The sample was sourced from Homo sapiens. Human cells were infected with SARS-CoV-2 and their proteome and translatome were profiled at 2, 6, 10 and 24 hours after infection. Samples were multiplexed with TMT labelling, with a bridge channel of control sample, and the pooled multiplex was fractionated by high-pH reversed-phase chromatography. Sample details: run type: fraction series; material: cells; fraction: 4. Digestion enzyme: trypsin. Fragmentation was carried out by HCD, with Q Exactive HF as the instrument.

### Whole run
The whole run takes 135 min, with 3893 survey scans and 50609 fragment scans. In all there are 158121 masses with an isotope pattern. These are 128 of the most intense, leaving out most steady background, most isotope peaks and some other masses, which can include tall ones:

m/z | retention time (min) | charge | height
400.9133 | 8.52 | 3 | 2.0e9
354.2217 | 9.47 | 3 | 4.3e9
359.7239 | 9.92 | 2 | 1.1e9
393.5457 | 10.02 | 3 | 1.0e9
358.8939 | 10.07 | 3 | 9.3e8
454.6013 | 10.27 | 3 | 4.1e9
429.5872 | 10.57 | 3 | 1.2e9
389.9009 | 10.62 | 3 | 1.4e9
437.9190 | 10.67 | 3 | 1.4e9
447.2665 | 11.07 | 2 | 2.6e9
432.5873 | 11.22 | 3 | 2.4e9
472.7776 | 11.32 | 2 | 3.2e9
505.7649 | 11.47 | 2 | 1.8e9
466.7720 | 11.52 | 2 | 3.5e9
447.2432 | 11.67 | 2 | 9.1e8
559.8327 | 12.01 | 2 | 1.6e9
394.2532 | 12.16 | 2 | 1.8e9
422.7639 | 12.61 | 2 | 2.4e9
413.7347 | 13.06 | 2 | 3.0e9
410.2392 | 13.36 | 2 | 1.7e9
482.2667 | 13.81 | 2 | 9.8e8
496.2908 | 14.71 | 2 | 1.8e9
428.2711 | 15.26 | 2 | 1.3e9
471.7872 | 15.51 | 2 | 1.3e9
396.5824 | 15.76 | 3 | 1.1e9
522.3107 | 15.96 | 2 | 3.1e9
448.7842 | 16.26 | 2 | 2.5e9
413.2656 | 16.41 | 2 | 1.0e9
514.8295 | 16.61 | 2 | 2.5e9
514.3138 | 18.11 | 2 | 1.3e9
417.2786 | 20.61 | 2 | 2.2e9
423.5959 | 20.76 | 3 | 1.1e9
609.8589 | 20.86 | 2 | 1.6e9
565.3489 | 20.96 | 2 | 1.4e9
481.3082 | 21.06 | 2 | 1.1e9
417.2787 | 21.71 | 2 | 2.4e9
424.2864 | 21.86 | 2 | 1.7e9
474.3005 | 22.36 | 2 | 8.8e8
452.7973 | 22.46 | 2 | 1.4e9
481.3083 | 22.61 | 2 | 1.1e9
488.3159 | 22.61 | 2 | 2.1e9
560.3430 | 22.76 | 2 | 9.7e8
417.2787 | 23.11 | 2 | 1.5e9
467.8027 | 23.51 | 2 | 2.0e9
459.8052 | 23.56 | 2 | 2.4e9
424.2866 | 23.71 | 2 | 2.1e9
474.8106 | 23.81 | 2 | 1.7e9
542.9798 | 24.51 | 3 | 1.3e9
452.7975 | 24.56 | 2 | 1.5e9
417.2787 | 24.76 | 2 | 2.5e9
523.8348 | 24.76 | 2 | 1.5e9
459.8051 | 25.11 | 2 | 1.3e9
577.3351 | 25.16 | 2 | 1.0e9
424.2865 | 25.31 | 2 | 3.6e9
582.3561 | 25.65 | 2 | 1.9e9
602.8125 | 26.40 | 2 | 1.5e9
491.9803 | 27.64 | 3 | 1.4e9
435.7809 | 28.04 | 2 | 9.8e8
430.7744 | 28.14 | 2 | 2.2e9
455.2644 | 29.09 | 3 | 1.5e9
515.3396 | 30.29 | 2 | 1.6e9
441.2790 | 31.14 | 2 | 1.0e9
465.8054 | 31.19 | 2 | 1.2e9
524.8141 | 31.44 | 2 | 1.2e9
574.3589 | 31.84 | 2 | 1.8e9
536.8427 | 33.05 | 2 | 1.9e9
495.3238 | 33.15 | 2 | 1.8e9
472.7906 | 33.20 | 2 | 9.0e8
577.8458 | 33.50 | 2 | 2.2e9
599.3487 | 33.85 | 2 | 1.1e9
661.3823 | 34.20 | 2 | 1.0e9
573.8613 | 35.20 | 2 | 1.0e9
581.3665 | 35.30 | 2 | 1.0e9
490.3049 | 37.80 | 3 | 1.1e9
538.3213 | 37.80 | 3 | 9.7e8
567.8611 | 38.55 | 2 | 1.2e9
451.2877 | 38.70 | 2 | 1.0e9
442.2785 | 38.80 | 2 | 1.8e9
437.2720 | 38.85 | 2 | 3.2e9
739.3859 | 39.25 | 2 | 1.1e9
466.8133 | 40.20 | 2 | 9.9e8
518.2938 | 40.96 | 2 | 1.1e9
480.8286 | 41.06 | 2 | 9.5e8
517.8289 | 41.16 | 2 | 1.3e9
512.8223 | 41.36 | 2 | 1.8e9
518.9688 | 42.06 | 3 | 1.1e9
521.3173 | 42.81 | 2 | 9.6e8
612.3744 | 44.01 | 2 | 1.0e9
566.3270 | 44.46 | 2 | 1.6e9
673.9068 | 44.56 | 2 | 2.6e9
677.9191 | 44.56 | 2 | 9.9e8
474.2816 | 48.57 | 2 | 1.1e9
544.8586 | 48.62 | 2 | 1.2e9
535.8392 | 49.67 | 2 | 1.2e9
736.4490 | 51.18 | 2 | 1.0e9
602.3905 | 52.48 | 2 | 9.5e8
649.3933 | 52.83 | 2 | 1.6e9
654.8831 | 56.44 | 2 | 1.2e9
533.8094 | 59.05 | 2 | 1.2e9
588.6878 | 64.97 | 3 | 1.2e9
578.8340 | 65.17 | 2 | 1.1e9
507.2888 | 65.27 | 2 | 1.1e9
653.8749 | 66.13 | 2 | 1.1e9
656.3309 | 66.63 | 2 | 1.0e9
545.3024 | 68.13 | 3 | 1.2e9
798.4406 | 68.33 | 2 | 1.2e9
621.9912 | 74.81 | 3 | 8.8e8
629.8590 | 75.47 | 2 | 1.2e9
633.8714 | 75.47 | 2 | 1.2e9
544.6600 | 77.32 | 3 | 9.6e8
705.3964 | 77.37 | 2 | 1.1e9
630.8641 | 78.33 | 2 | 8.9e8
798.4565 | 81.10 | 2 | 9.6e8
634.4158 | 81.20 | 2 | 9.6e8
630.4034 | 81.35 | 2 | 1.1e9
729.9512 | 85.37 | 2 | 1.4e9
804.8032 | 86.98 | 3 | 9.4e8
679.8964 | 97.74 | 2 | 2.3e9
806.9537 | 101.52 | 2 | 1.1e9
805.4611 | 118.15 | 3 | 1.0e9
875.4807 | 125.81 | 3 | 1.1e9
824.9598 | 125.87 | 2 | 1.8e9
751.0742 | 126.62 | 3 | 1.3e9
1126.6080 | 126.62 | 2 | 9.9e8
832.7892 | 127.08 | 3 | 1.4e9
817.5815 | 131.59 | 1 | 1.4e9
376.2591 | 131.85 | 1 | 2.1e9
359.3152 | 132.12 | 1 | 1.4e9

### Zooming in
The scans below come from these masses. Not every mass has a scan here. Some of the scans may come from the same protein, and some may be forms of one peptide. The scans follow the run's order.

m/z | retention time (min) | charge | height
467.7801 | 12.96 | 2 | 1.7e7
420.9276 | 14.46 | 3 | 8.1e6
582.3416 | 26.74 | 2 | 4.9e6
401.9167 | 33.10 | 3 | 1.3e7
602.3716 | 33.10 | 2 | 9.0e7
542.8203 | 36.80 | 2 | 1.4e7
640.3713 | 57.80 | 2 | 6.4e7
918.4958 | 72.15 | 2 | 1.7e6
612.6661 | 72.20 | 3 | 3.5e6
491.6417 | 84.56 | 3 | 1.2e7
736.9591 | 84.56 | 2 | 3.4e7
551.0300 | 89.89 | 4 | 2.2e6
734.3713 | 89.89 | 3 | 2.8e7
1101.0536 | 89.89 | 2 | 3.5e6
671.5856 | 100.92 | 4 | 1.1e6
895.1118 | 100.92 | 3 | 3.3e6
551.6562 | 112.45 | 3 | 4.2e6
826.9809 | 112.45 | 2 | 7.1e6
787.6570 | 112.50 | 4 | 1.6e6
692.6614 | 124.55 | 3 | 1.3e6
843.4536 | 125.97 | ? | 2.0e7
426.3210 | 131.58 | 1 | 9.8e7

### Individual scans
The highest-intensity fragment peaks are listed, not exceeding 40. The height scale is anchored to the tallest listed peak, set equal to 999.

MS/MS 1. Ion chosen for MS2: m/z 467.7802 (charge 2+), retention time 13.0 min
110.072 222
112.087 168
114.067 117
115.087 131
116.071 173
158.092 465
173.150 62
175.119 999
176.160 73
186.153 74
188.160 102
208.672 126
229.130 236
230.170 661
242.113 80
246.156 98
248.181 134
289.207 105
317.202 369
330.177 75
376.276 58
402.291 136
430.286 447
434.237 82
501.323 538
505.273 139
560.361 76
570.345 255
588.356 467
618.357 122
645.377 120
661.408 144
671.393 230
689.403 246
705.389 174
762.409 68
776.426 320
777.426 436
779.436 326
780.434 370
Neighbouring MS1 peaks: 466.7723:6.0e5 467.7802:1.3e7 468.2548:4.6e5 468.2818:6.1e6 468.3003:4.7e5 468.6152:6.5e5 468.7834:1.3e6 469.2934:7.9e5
Peak assignments: y1 +R = 175.119 | y2 +A = 246.156 | y4 +ST = 434.237 | y5 +A = 505.273 | y6 +I = 618.357 | b1 +(tmt)-S = 317.202 | b2 +I = 430.286 | b3 +A = 501.323 | b4 +S = 588.356 | b5 +T = 689.403 | y1-NH3 = 158.092 | y2-NH3 = 229.130 | y3-NH3 = 330.177 | b4-H2O = 570.345 | b5-H2O = 671.393 | a1 = 289.207 | a2 = 402.291 | a4 = 560.361 | a5 = 661.408 | imm R-NH3 = 112.087 | tag ion = 230.170
Candidates:
1. (tmt)-SIASTAR: 0.99

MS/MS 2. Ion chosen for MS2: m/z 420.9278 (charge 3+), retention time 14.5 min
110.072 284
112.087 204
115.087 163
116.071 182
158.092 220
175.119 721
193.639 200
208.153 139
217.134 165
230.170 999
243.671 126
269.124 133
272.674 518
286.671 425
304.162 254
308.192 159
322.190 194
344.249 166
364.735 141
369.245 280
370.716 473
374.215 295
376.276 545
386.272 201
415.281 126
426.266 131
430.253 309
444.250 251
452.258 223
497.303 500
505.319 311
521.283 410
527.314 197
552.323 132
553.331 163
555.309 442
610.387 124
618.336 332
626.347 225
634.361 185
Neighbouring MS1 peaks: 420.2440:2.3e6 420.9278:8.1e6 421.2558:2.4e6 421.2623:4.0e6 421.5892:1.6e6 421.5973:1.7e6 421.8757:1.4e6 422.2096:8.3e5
Peak assignments: y1 +K(tmt) = 376.276 | y2 +E = 505.319 | b3²⁺ +(tmt)-DRA = 286.671 | b4²⁺ +A = 322.190 | b3-NH3 = 555.309 | b4-NH3 = 626.347 | imm R-NH3 = 112.087 | tag ion = 230.170
Candidates:
1. (tmt)-DRAALEK(tmt): 0.65

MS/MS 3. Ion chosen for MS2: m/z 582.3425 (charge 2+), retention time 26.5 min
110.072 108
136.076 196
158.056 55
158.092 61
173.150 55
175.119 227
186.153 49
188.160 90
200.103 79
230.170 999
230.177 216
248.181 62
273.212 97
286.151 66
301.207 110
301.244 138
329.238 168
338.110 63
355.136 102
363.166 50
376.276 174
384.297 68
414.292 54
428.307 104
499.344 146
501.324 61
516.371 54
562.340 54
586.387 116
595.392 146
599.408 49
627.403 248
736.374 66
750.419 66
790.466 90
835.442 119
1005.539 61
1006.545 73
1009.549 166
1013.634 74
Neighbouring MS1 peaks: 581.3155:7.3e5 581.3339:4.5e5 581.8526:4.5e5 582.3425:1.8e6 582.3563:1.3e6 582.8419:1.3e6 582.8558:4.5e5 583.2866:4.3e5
Peak assignments: y1 +R = 175.119 | y6 = 736.374 | y7 +V = 835.442 | b1 +(tmt)-V = 329.238 | b2 +V = 428.307 | b3 +A = 499.344 | b4 +Q = 627.403 | b5 +Y = 790.466 | y1-NH3 = 158.092 | y2-NH3 = 286.151 | a1 = 301.244 | a4 = 599.408 | internal AQY = 363.166 | imm Y = 136.076 | tag ion = 230.170
Candidates:
1. (tmt)-VVAQYAQR: 0.99

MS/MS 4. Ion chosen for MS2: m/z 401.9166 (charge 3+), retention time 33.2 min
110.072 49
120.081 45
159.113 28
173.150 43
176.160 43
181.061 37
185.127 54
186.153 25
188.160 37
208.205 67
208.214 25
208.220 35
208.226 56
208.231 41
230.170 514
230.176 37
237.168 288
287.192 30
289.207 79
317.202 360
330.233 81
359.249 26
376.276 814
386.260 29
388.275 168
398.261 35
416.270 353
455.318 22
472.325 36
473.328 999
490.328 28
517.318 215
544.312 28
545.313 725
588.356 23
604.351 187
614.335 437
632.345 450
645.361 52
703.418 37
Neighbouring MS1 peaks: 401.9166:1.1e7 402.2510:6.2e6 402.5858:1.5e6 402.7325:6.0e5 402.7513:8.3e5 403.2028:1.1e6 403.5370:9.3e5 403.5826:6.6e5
Peak assignments: y1 +K(tmt) = 376.276 | y2 +P = 473.328 | y2²⁺ = 237.168 | b1 +(tmt)-S = 317.202 | b2 +V = 416.270 | b3 +E = 545.313 | b4 +S = 632.345 | y1-NH3 = 359.249 | y2-H2O = 455.318 | b2-H2O = 398.261 | b4-H2O = 614.335 | a1 = 289.207 | a2 = 388.275 | a3 = 517.318 | a4 = 604.351 | tag ion = 230.170
Candidates:
1. (tmt)-SVESVPK(tmt): 0.98

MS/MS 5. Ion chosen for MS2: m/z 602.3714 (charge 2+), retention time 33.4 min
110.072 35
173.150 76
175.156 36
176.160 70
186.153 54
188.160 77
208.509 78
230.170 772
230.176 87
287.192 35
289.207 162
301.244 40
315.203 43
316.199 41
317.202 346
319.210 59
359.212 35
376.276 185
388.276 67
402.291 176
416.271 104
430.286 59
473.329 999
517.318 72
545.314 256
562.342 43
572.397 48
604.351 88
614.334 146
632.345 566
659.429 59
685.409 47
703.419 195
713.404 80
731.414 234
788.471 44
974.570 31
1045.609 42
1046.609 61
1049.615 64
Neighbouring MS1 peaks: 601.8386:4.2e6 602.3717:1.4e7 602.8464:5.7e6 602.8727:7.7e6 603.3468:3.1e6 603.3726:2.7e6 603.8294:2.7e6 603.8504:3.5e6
The same neutral mass as scan 4, in a different charge state and at about the same time. Recurring here: that scan's b1, b2, b3, b4, y1 and y2.
Peak assignments: y1 +K(tmt) = 376.276 | y2 +P = 473.329 | y3 +V = 572.397 | y4 +S = 659.429 | y5 +E = 788.471 | b1 +(tmt)-S = 317.202 | b2 +V = 416.271 | b3 +E = 545.314 | b4 +S = 632.345 | b5 +V = 731.414 | b4-H2O = 614.334 | b5-H2O = 713.404 | a1 = 289.207 | a2 = 388.276 | a3 = 517.318 | a4 = 604.351 | a5 = 703.419 | tag ion = 230.170
Candidates:
1. (tmt)-SVESVPK(tmt): 0.99

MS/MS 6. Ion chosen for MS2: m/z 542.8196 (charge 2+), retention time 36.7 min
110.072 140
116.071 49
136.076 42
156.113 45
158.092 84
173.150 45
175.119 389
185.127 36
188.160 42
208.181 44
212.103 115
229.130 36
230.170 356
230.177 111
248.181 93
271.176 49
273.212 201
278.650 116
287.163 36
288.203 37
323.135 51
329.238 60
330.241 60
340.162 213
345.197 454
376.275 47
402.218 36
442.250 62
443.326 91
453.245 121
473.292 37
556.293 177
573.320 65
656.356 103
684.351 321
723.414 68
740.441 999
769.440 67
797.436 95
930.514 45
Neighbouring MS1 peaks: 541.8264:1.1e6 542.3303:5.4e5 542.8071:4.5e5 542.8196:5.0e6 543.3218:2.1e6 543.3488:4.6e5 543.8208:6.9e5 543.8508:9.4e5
Peak assignments: y1 +R = 175.119 | y2 +I = 288.203 | y6 = 740.441 | b1 +(tmt)-D = 345.197 | b2 +P = 442.250 | b3 +N = 556.293 | b4 +Q = 684.351 | b5 +L = 797.436 | y1-NH3 = 158.092 | y2-NH3 = 271.176 | y6-NH3 = 723.414 | a4 = 656.356 | a5 = 769.440 | internal PN = 212.103 | internal PNQ = 340.162 | internal PNQL = 453.245 | tag ion = 230.170
Candidates:
1. (tmt)-DPNQLIR: 0.99

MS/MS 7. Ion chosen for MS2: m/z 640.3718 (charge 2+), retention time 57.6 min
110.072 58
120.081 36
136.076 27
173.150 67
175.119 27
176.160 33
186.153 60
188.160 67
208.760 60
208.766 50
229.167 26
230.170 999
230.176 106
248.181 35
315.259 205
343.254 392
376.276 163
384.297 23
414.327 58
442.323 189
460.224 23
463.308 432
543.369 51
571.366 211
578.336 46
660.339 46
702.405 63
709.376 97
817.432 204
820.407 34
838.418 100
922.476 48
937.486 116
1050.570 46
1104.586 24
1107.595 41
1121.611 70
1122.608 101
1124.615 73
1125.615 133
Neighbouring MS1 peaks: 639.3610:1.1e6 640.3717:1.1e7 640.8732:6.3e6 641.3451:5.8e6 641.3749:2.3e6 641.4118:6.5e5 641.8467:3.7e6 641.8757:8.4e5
Peak assignments: y1 +K(tmt) = 376.276 | y2 +S = 463.308 | y3 +D = 578.336 | y4 +M = 709.376 | y5 +E = 838.418 | y6 +V = 937.486 | b1 +(tmt)-L = 343.254 | b2 +V = 442.323 | b3 +E = 571.366 | b4 +M = 702.405 | b5 +D = 817.432 | y5-H2O = 820.407 | a1 = 315.259 | a2 = 414.327 | a3 = 543.369 | tag ion = 230.170
Candidates:
1. (tmt)-LVEMDSK(tmt): 0.99

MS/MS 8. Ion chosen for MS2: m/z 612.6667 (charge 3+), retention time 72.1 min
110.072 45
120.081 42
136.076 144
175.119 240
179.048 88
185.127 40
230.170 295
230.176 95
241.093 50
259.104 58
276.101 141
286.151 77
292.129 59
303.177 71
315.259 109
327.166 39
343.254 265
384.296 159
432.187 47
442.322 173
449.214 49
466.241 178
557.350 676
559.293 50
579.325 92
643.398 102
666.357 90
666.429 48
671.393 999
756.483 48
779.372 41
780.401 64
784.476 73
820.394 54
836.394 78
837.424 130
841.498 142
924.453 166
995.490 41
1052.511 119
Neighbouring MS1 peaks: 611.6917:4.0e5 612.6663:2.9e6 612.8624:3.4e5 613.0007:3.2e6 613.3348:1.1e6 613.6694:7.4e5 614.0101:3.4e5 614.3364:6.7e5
Peak assignments: y1 +R = 175.119 | y2 +Q = 303.177 | y3 +Y = 466.241 | y4 +L = 579.325 | y5 +S = 666.357 | y6 +N = 780.401 | y7 +G = 837.424 | y8 +S = 924.453 | y9 +A = 995.490 | y10 +G = 1052.511 | b1 +(tmt)-I = 343.254 | b2 +V = 442.322 | b3 +D = 557.350 | b4 +N = 671.393 | b5 +L = 784.476 | b6 +G = 841.498 | y2-NH3 = 286.151 | y3-NH3 = 449.214 | y7-NH3 = 820.394 | a1 = 315.259 | a4 = 643.398 | a5 = 756.483 | internal SGN-H2O = 241.093 | internal SGN = 259.104 | internal YQ = 292.129 | imm Y = 136.076 | tag ion = 230.170
Candidates:
1. (tmt)-IVDNLGASGNSLYQR: 0.99

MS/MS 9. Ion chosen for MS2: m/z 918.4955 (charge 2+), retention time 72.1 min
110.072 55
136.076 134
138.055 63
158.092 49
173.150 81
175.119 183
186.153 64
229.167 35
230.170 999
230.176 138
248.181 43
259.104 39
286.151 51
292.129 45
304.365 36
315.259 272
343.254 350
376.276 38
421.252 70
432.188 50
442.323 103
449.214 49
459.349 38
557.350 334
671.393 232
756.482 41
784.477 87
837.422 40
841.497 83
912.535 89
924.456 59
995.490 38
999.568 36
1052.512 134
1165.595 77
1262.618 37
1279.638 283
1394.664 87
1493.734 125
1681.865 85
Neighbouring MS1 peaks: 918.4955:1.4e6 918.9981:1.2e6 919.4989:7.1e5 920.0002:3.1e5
The same neutral mass as scan 8, in a different charge state and at about the same time. The peaks in common include that scan's b4, b5, b6, y1, y7, y8, y9 and y10.
Peak assignments: y1 +R = 175.119 | y7 = 837.422 | y8 +S = 924.456 | y9 +A = 995.490 | y10 +G = 1052.512 | y11 +L = 1165.595 | y12 +N = 1279.638 | y13 +D = 1394.664 | y14 +V = 1493.734 | b1 +(tmt)-I = 343.254 | b2 +V = 442.323 | b3 +D = 557.350 | b4 +N = 671.393 | b5 +L = 784.477 | b6 +G = 841.497 | b7 +A = 912.535 | b8 +S = 999.568 | y1-NH3 = 158.092 | y2-NH3 = 286.151 | y3-NH3 = 449.214 | y12-NH3 = 1262.618 | a1 = 315.259 | a5 = 756.482 | internal SGN = 259.104 | internal YQ = 292.129 | imm Y = 136.076 | tag ion = 230.170
Candidates:
1. (tmt)-IVDNLGASGNSLYQR: 0.99

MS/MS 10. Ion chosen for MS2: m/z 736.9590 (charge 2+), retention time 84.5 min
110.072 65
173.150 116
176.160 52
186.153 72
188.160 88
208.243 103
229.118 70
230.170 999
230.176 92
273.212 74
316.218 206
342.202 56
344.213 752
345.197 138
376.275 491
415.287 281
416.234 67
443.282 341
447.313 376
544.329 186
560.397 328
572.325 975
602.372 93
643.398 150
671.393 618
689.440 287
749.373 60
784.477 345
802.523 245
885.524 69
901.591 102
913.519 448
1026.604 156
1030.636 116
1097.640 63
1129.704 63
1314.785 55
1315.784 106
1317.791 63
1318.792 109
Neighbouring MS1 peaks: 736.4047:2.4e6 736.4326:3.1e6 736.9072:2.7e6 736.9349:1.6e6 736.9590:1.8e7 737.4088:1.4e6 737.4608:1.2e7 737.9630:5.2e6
Peak assignments: y1 +K(tmt) = 376.275 | y2 +A = 447.313 | y3 +L = 560.397 | y4 +E = 689.440 | y5 +I = 802.523 | y6 +V = 901.591 | y7 +E = 1030.636 | y8 +V = 1129.704 | b1 +(tmt)-N = 344.213 | b2 +V = 443.282 | b3 +E = 572.325 | b4 +V = 671.393 | b5 +I = 784.477 | b6 +E = 913.519 | b7 +L = 1026.604 | b8 +A = 1097.640 | a1 = 316.218 | a2 = 415.287 | a3 = 544.329 | a4 = 643.398 | a6 = 885.524 | internal VE = 229.118 | internal EVI = 342.202 | tag ion = 230.170
Candidates:
1. (tmt)-NVEVIELAK(tmt): 0.99

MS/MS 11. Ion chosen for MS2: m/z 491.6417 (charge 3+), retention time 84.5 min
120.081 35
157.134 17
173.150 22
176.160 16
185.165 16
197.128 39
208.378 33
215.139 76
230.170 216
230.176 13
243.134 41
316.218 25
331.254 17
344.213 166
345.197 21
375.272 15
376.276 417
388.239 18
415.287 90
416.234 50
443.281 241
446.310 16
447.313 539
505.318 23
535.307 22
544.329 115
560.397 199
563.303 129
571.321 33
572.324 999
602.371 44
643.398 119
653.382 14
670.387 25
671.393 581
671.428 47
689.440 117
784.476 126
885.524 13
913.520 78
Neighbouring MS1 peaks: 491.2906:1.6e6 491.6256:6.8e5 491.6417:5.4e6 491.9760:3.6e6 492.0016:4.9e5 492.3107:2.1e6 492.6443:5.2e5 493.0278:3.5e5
Same neutral mass as scan 10, in a different charge state and at about the same time. The peaks in common include scan 10's b3, b4, b5, b6, y1, y2, y3 and y4.
Peak assignments: y1 +K(tmt) = 376.276 | y2 +A = 447.313 | y3 +L = 560.397 | y4 +E = 689.440 | b1 +(tmt)-N = 344.213 | b2 +V = 443.281 | b3 +E = 572.324 | b4 +V = 671.393 | b5 +I = 784.476 | b6 +E = 913.520 | y4-H2O = 671.428 | b4-H2O = 653.382 | a1 = 316.218 | a2 = 415.287 | a3 = 544.329 | a4 = 643.398 | a6 = 885.524 | internal IE-CO = 215.139 | internal IE = 243.134 | tag ion = 230.170
Candidates:
1. (tmt)-NVEVIELAK(tmt): 0.99

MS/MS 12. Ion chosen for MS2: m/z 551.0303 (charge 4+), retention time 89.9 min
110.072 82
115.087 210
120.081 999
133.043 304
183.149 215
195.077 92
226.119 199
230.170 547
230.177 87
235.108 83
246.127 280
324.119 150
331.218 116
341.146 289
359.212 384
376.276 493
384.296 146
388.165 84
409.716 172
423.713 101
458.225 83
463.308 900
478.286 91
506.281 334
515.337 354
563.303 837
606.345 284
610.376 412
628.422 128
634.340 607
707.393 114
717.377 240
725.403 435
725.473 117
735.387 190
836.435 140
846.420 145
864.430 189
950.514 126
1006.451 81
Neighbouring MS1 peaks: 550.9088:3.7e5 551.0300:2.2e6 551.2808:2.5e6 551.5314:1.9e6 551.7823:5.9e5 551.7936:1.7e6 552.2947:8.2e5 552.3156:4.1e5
Peak assignments: y1 +K(tmt) = 376.276 | y2 +S = 463.308 | y3 +F = 610.376 | y4 +D = 725.403 | y6 +PQ = 950.514 | b1 +(tmt)-E = 359.212 | b2 +F = 506.281 | b3 +G = 563.303 | b4 +A = 634.340 | b5 +T = 735.387 | b6 +E = 864.430 | y4-H2O = 707.393 | y5-NH3 = 836.435 | b5-H2O = 717.377 | b6-H2O = 846.420 | b7-H2O = 1006.451 | a1 = 331.218 | a2 = 478.286 | a4 = 606.345 | internal PQ = 226.119 | internal FS = 235.108 | internal PQD = 341.146 | internal C(cam)IN = 388.165 | imm F = 120.081 | imm C(cam) = 133.043 | tag ion = 230.170
Candidates:
1. (tmt)-EFGATEC(cam)INPQDFSK(tmt): 0.99

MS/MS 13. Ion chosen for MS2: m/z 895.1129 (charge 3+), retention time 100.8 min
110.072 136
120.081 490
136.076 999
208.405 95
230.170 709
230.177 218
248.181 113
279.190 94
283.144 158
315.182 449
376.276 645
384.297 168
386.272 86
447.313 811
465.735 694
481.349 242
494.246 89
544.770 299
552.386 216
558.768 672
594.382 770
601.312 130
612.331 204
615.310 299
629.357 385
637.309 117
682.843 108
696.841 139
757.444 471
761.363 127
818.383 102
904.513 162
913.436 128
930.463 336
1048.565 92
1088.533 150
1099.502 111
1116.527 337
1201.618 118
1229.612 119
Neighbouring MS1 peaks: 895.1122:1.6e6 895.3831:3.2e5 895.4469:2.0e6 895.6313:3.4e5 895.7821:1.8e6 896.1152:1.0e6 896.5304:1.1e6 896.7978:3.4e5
Peak assignments: y1 +K(tmt) = 376.276 | y2 +A = 447.313 | y3 +F = 594.382 | y4 +Y = 757.444 | y5 +F = 904.513 | y7 +GS = 1048.565 | b1 +(tmt)-R = 386.272 | b3 +QD = 629.357 | b3²⁺ = 315.182 | b5 +WD = 930.463 | b5²⁺ = 465.735 | b6²⁺ +G = 494.246 | b7 +E = 1116.527 | b7²⁺ = 558.768 | b8 +L = 1229.612 | b8²⁺ = 615.310 | b9²⁺ +Y = 696.841 | b10²⁺ +E = 761.363 | b11²⁺ +N = 818.383 | b3-NH3 = 612.331 | b5-NH3 = 913.436 | b7-NH3 = 1099.502 | a7 = 1088.533 | a8 = 1201.618 | imm F = 120.081 | imm Y = 136.076 | tag ion = 230.170
Candidates:
1. (tmt)-RQDWDGELYENGSFYFAK(tmt): 0.99

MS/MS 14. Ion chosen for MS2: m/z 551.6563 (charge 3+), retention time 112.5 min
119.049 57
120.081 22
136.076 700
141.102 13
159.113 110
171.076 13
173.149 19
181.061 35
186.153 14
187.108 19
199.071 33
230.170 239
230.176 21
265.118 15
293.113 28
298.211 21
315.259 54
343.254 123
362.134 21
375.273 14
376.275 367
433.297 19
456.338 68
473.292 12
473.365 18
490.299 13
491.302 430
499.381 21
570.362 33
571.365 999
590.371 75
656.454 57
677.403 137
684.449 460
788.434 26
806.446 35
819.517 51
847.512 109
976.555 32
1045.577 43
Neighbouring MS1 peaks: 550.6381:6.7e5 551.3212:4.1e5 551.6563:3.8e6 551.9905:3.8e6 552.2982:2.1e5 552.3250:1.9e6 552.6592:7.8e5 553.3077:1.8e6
Peak assignments: y1 +K(tmt) = 376.275 | y2 +D = 491.302 | y3 +V = 590.371 | y4 +S = 677.403 | y5 +E = 806.446 | b1 +(tmt)-L = 343.254 | b2 +L = 456.338 | b3 +D = 571.365 | b4 +L = 684.449 | b5 +Y = 847.512 | b6 +E = 976.555 | y2-H2O = 473.292 | y5-H2O = 788.434 | b7-H2O = 1045.577 | a1 = 315.259 | a4 = 656.454 | a5 = 819.517 | internal SV-CO = 159.113 | internal SV = 187.108 | internal YE-CO = 265.118 | internal YE = 293.113 | imm Y = 136.076 | tag ion = 230.170
Candidates:
1. (tmt)-LLDLYESVDK(tmt): 0.99

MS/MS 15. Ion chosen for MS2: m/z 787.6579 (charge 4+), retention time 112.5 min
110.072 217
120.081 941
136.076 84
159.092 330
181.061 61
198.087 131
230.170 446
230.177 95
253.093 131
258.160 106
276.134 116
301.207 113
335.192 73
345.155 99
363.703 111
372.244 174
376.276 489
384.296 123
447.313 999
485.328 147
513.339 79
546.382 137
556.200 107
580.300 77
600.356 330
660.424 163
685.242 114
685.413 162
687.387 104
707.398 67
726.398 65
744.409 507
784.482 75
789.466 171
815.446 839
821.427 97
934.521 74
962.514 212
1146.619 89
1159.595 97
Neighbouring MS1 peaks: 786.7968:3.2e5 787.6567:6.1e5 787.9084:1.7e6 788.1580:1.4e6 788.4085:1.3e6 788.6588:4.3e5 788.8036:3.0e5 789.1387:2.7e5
Peak assignments: y1 +K(tmt) = 376.276 | y2 +A = 447.313 | y3 +V = 546.382 | y4 +N = 660.424 | y5 +E = 789.466 | y8 +DEI = 1146.619 | b1 +(tmt)-A = 301.207 | b2 +A = 372.244 | b3 +L = 485.328 | b4 +D = 600.356 | b5 +S = 687.387 | b6 +G = 744.409 | b7 +A = 815.446 | b8 +F = 962.514 | b6-H2O = 726.398 | b10-H2O = 1159.595 | a8 = 934.521 | internal DH = 253.093 | internal FQ = 276.134 | imm H = 110.072 | imm F = 120.081 | imm W = 159.092 | tag ion = 230.170
Candidates:
1. (tmt)-AALDSGAFQSVWVSTDHDEIENVAK(tmt): 0.99

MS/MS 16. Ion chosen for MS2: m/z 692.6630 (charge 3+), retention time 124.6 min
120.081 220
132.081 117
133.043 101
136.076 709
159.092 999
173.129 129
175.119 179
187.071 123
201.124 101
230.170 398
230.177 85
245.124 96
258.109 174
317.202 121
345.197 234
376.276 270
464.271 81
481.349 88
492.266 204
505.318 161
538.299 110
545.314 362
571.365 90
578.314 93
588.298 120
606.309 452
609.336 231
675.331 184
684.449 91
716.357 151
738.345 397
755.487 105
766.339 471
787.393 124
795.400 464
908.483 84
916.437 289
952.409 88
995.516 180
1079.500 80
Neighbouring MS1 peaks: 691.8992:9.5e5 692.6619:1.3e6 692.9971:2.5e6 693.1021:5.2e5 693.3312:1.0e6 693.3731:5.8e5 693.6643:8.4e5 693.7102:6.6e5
Peak assignments: y1 +R = 175.119 | y4 +YLS = 538.299 | y5 +A = 609.336 | y7 +GE = 795.400 | y8 +L = 908.483 | y9 +S = 995.516 | b1 +(tmt)-D = 345.197 | b2 +F = 492.266 | b3 +N = 606.309 | b4 +C(cam) = 766.339 | y2-NH3 = 245.124 | b3-H2O = 588.298 | a1 = 317.202 | a2 = 464.271 | a3 = 578.314 | a4 = 738.345 | internal SL-CO = 173.129 | internal GE = 187.071 | internal SL = 201.124 | internal GEA = 258.109 | imm F = 120.081 | imm C(cam) = 133.043 | imm Y = 136.076 | imm W = 159.092 | tag ion = 230.170
Candidates:
1. (tmt)-DFNC(cam)WESLGEAYLSR: 0.99

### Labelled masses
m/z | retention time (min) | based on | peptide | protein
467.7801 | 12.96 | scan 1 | (tmt)-SIASTAR | SKIC3
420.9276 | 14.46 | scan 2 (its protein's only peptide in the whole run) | (tmt)-DRAALEK(tmt) (uncertain) | CHMP2B, if the peptide is right (rests on one peptide)
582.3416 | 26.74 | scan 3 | (tmt)-VVAQYAQR | SKIC3
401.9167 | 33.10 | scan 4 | (tmt)-SVESVPK(tmt) | ADH5
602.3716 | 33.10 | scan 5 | (tmt)-SVESVPK(tmt) | ADH5
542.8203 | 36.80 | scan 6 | (tmt)-DPNQLIR | AP3B1 (or a close relative)
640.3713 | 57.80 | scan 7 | (tmt)-LVEMDSK(tmt) | SKIC3
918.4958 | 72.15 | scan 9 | (tmt)-IVDNLGASGNSLYQR | SKIC3
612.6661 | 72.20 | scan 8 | (tmt)-IVDNLGASGNSLYQR | SKIC3
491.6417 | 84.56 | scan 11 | (tmt)-NVEVIELAK(tmt) | AP3B1
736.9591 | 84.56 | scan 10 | (tmt)-NVEVIELAK(tmt) | AP3B1
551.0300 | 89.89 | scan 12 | (tmt)-EFGATEC(cam)INPQDFSK(tmt) | ADH5
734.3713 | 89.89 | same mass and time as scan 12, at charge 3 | (tmt)-EFGATEC(cam)INPQDFSK(tmt) | ADH5
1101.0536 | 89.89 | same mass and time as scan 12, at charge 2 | (tmt)-EFGATEC(cam)INPQDFSK(tmt) | ADH5
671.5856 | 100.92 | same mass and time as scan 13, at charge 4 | (tmt)-RQDWDGELYENGSFYFAK(tmt) | CMAS
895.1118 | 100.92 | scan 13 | (tmt)-RQDWDGELYENGSFYFAK(tmt) | CMAS
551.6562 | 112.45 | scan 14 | (tmt)-LLDLYESVDK(tmt) | SKIC3
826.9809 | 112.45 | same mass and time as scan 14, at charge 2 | (tmt)-LLDLYESVDK(tmt) | SKIC3
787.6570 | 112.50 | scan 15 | (tmt)-AALDSGAFQSVWVSTDHDEIENVAK(tmt) | CMAS
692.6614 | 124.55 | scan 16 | (tmt)-DFNC(cam)WESLGEAYLSR | SKIC3
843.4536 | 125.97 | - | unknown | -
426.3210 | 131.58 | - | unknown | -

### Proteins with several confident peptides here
- Scans 1, 3, 7, 8, 9, 14 and 16: 6 peptides of Superkiller complex protein 3 (SKIC3, Q6PGP7). These scans cover residues 103-112, 264-270, 335-349, 597-611, 1202-1209 and 1517-1523 of its 1564 residues.
- Scans 4, 5 and 12: 2 peptides of Alcohol dehydrogenase class-3 (ADH5, P11766). These scans cover residues 234-248 and 324-330 of its 374 residues.
- Scans 6, 10 and 11: 2 peptides of AP-3 complex subunit beta-1 (AP3B1, O00203). These scans cover residues 126-132 and 650-658 of its 1094 residues. 1 of the peptides could also come from a close relative.
- Scans 13 and 15: 2 peptides of N-acylneuraminate cytidylyltransferase (CMAS, Q8NFW8). These scans cover residues 78-102 and 204-221 of its 434 residues.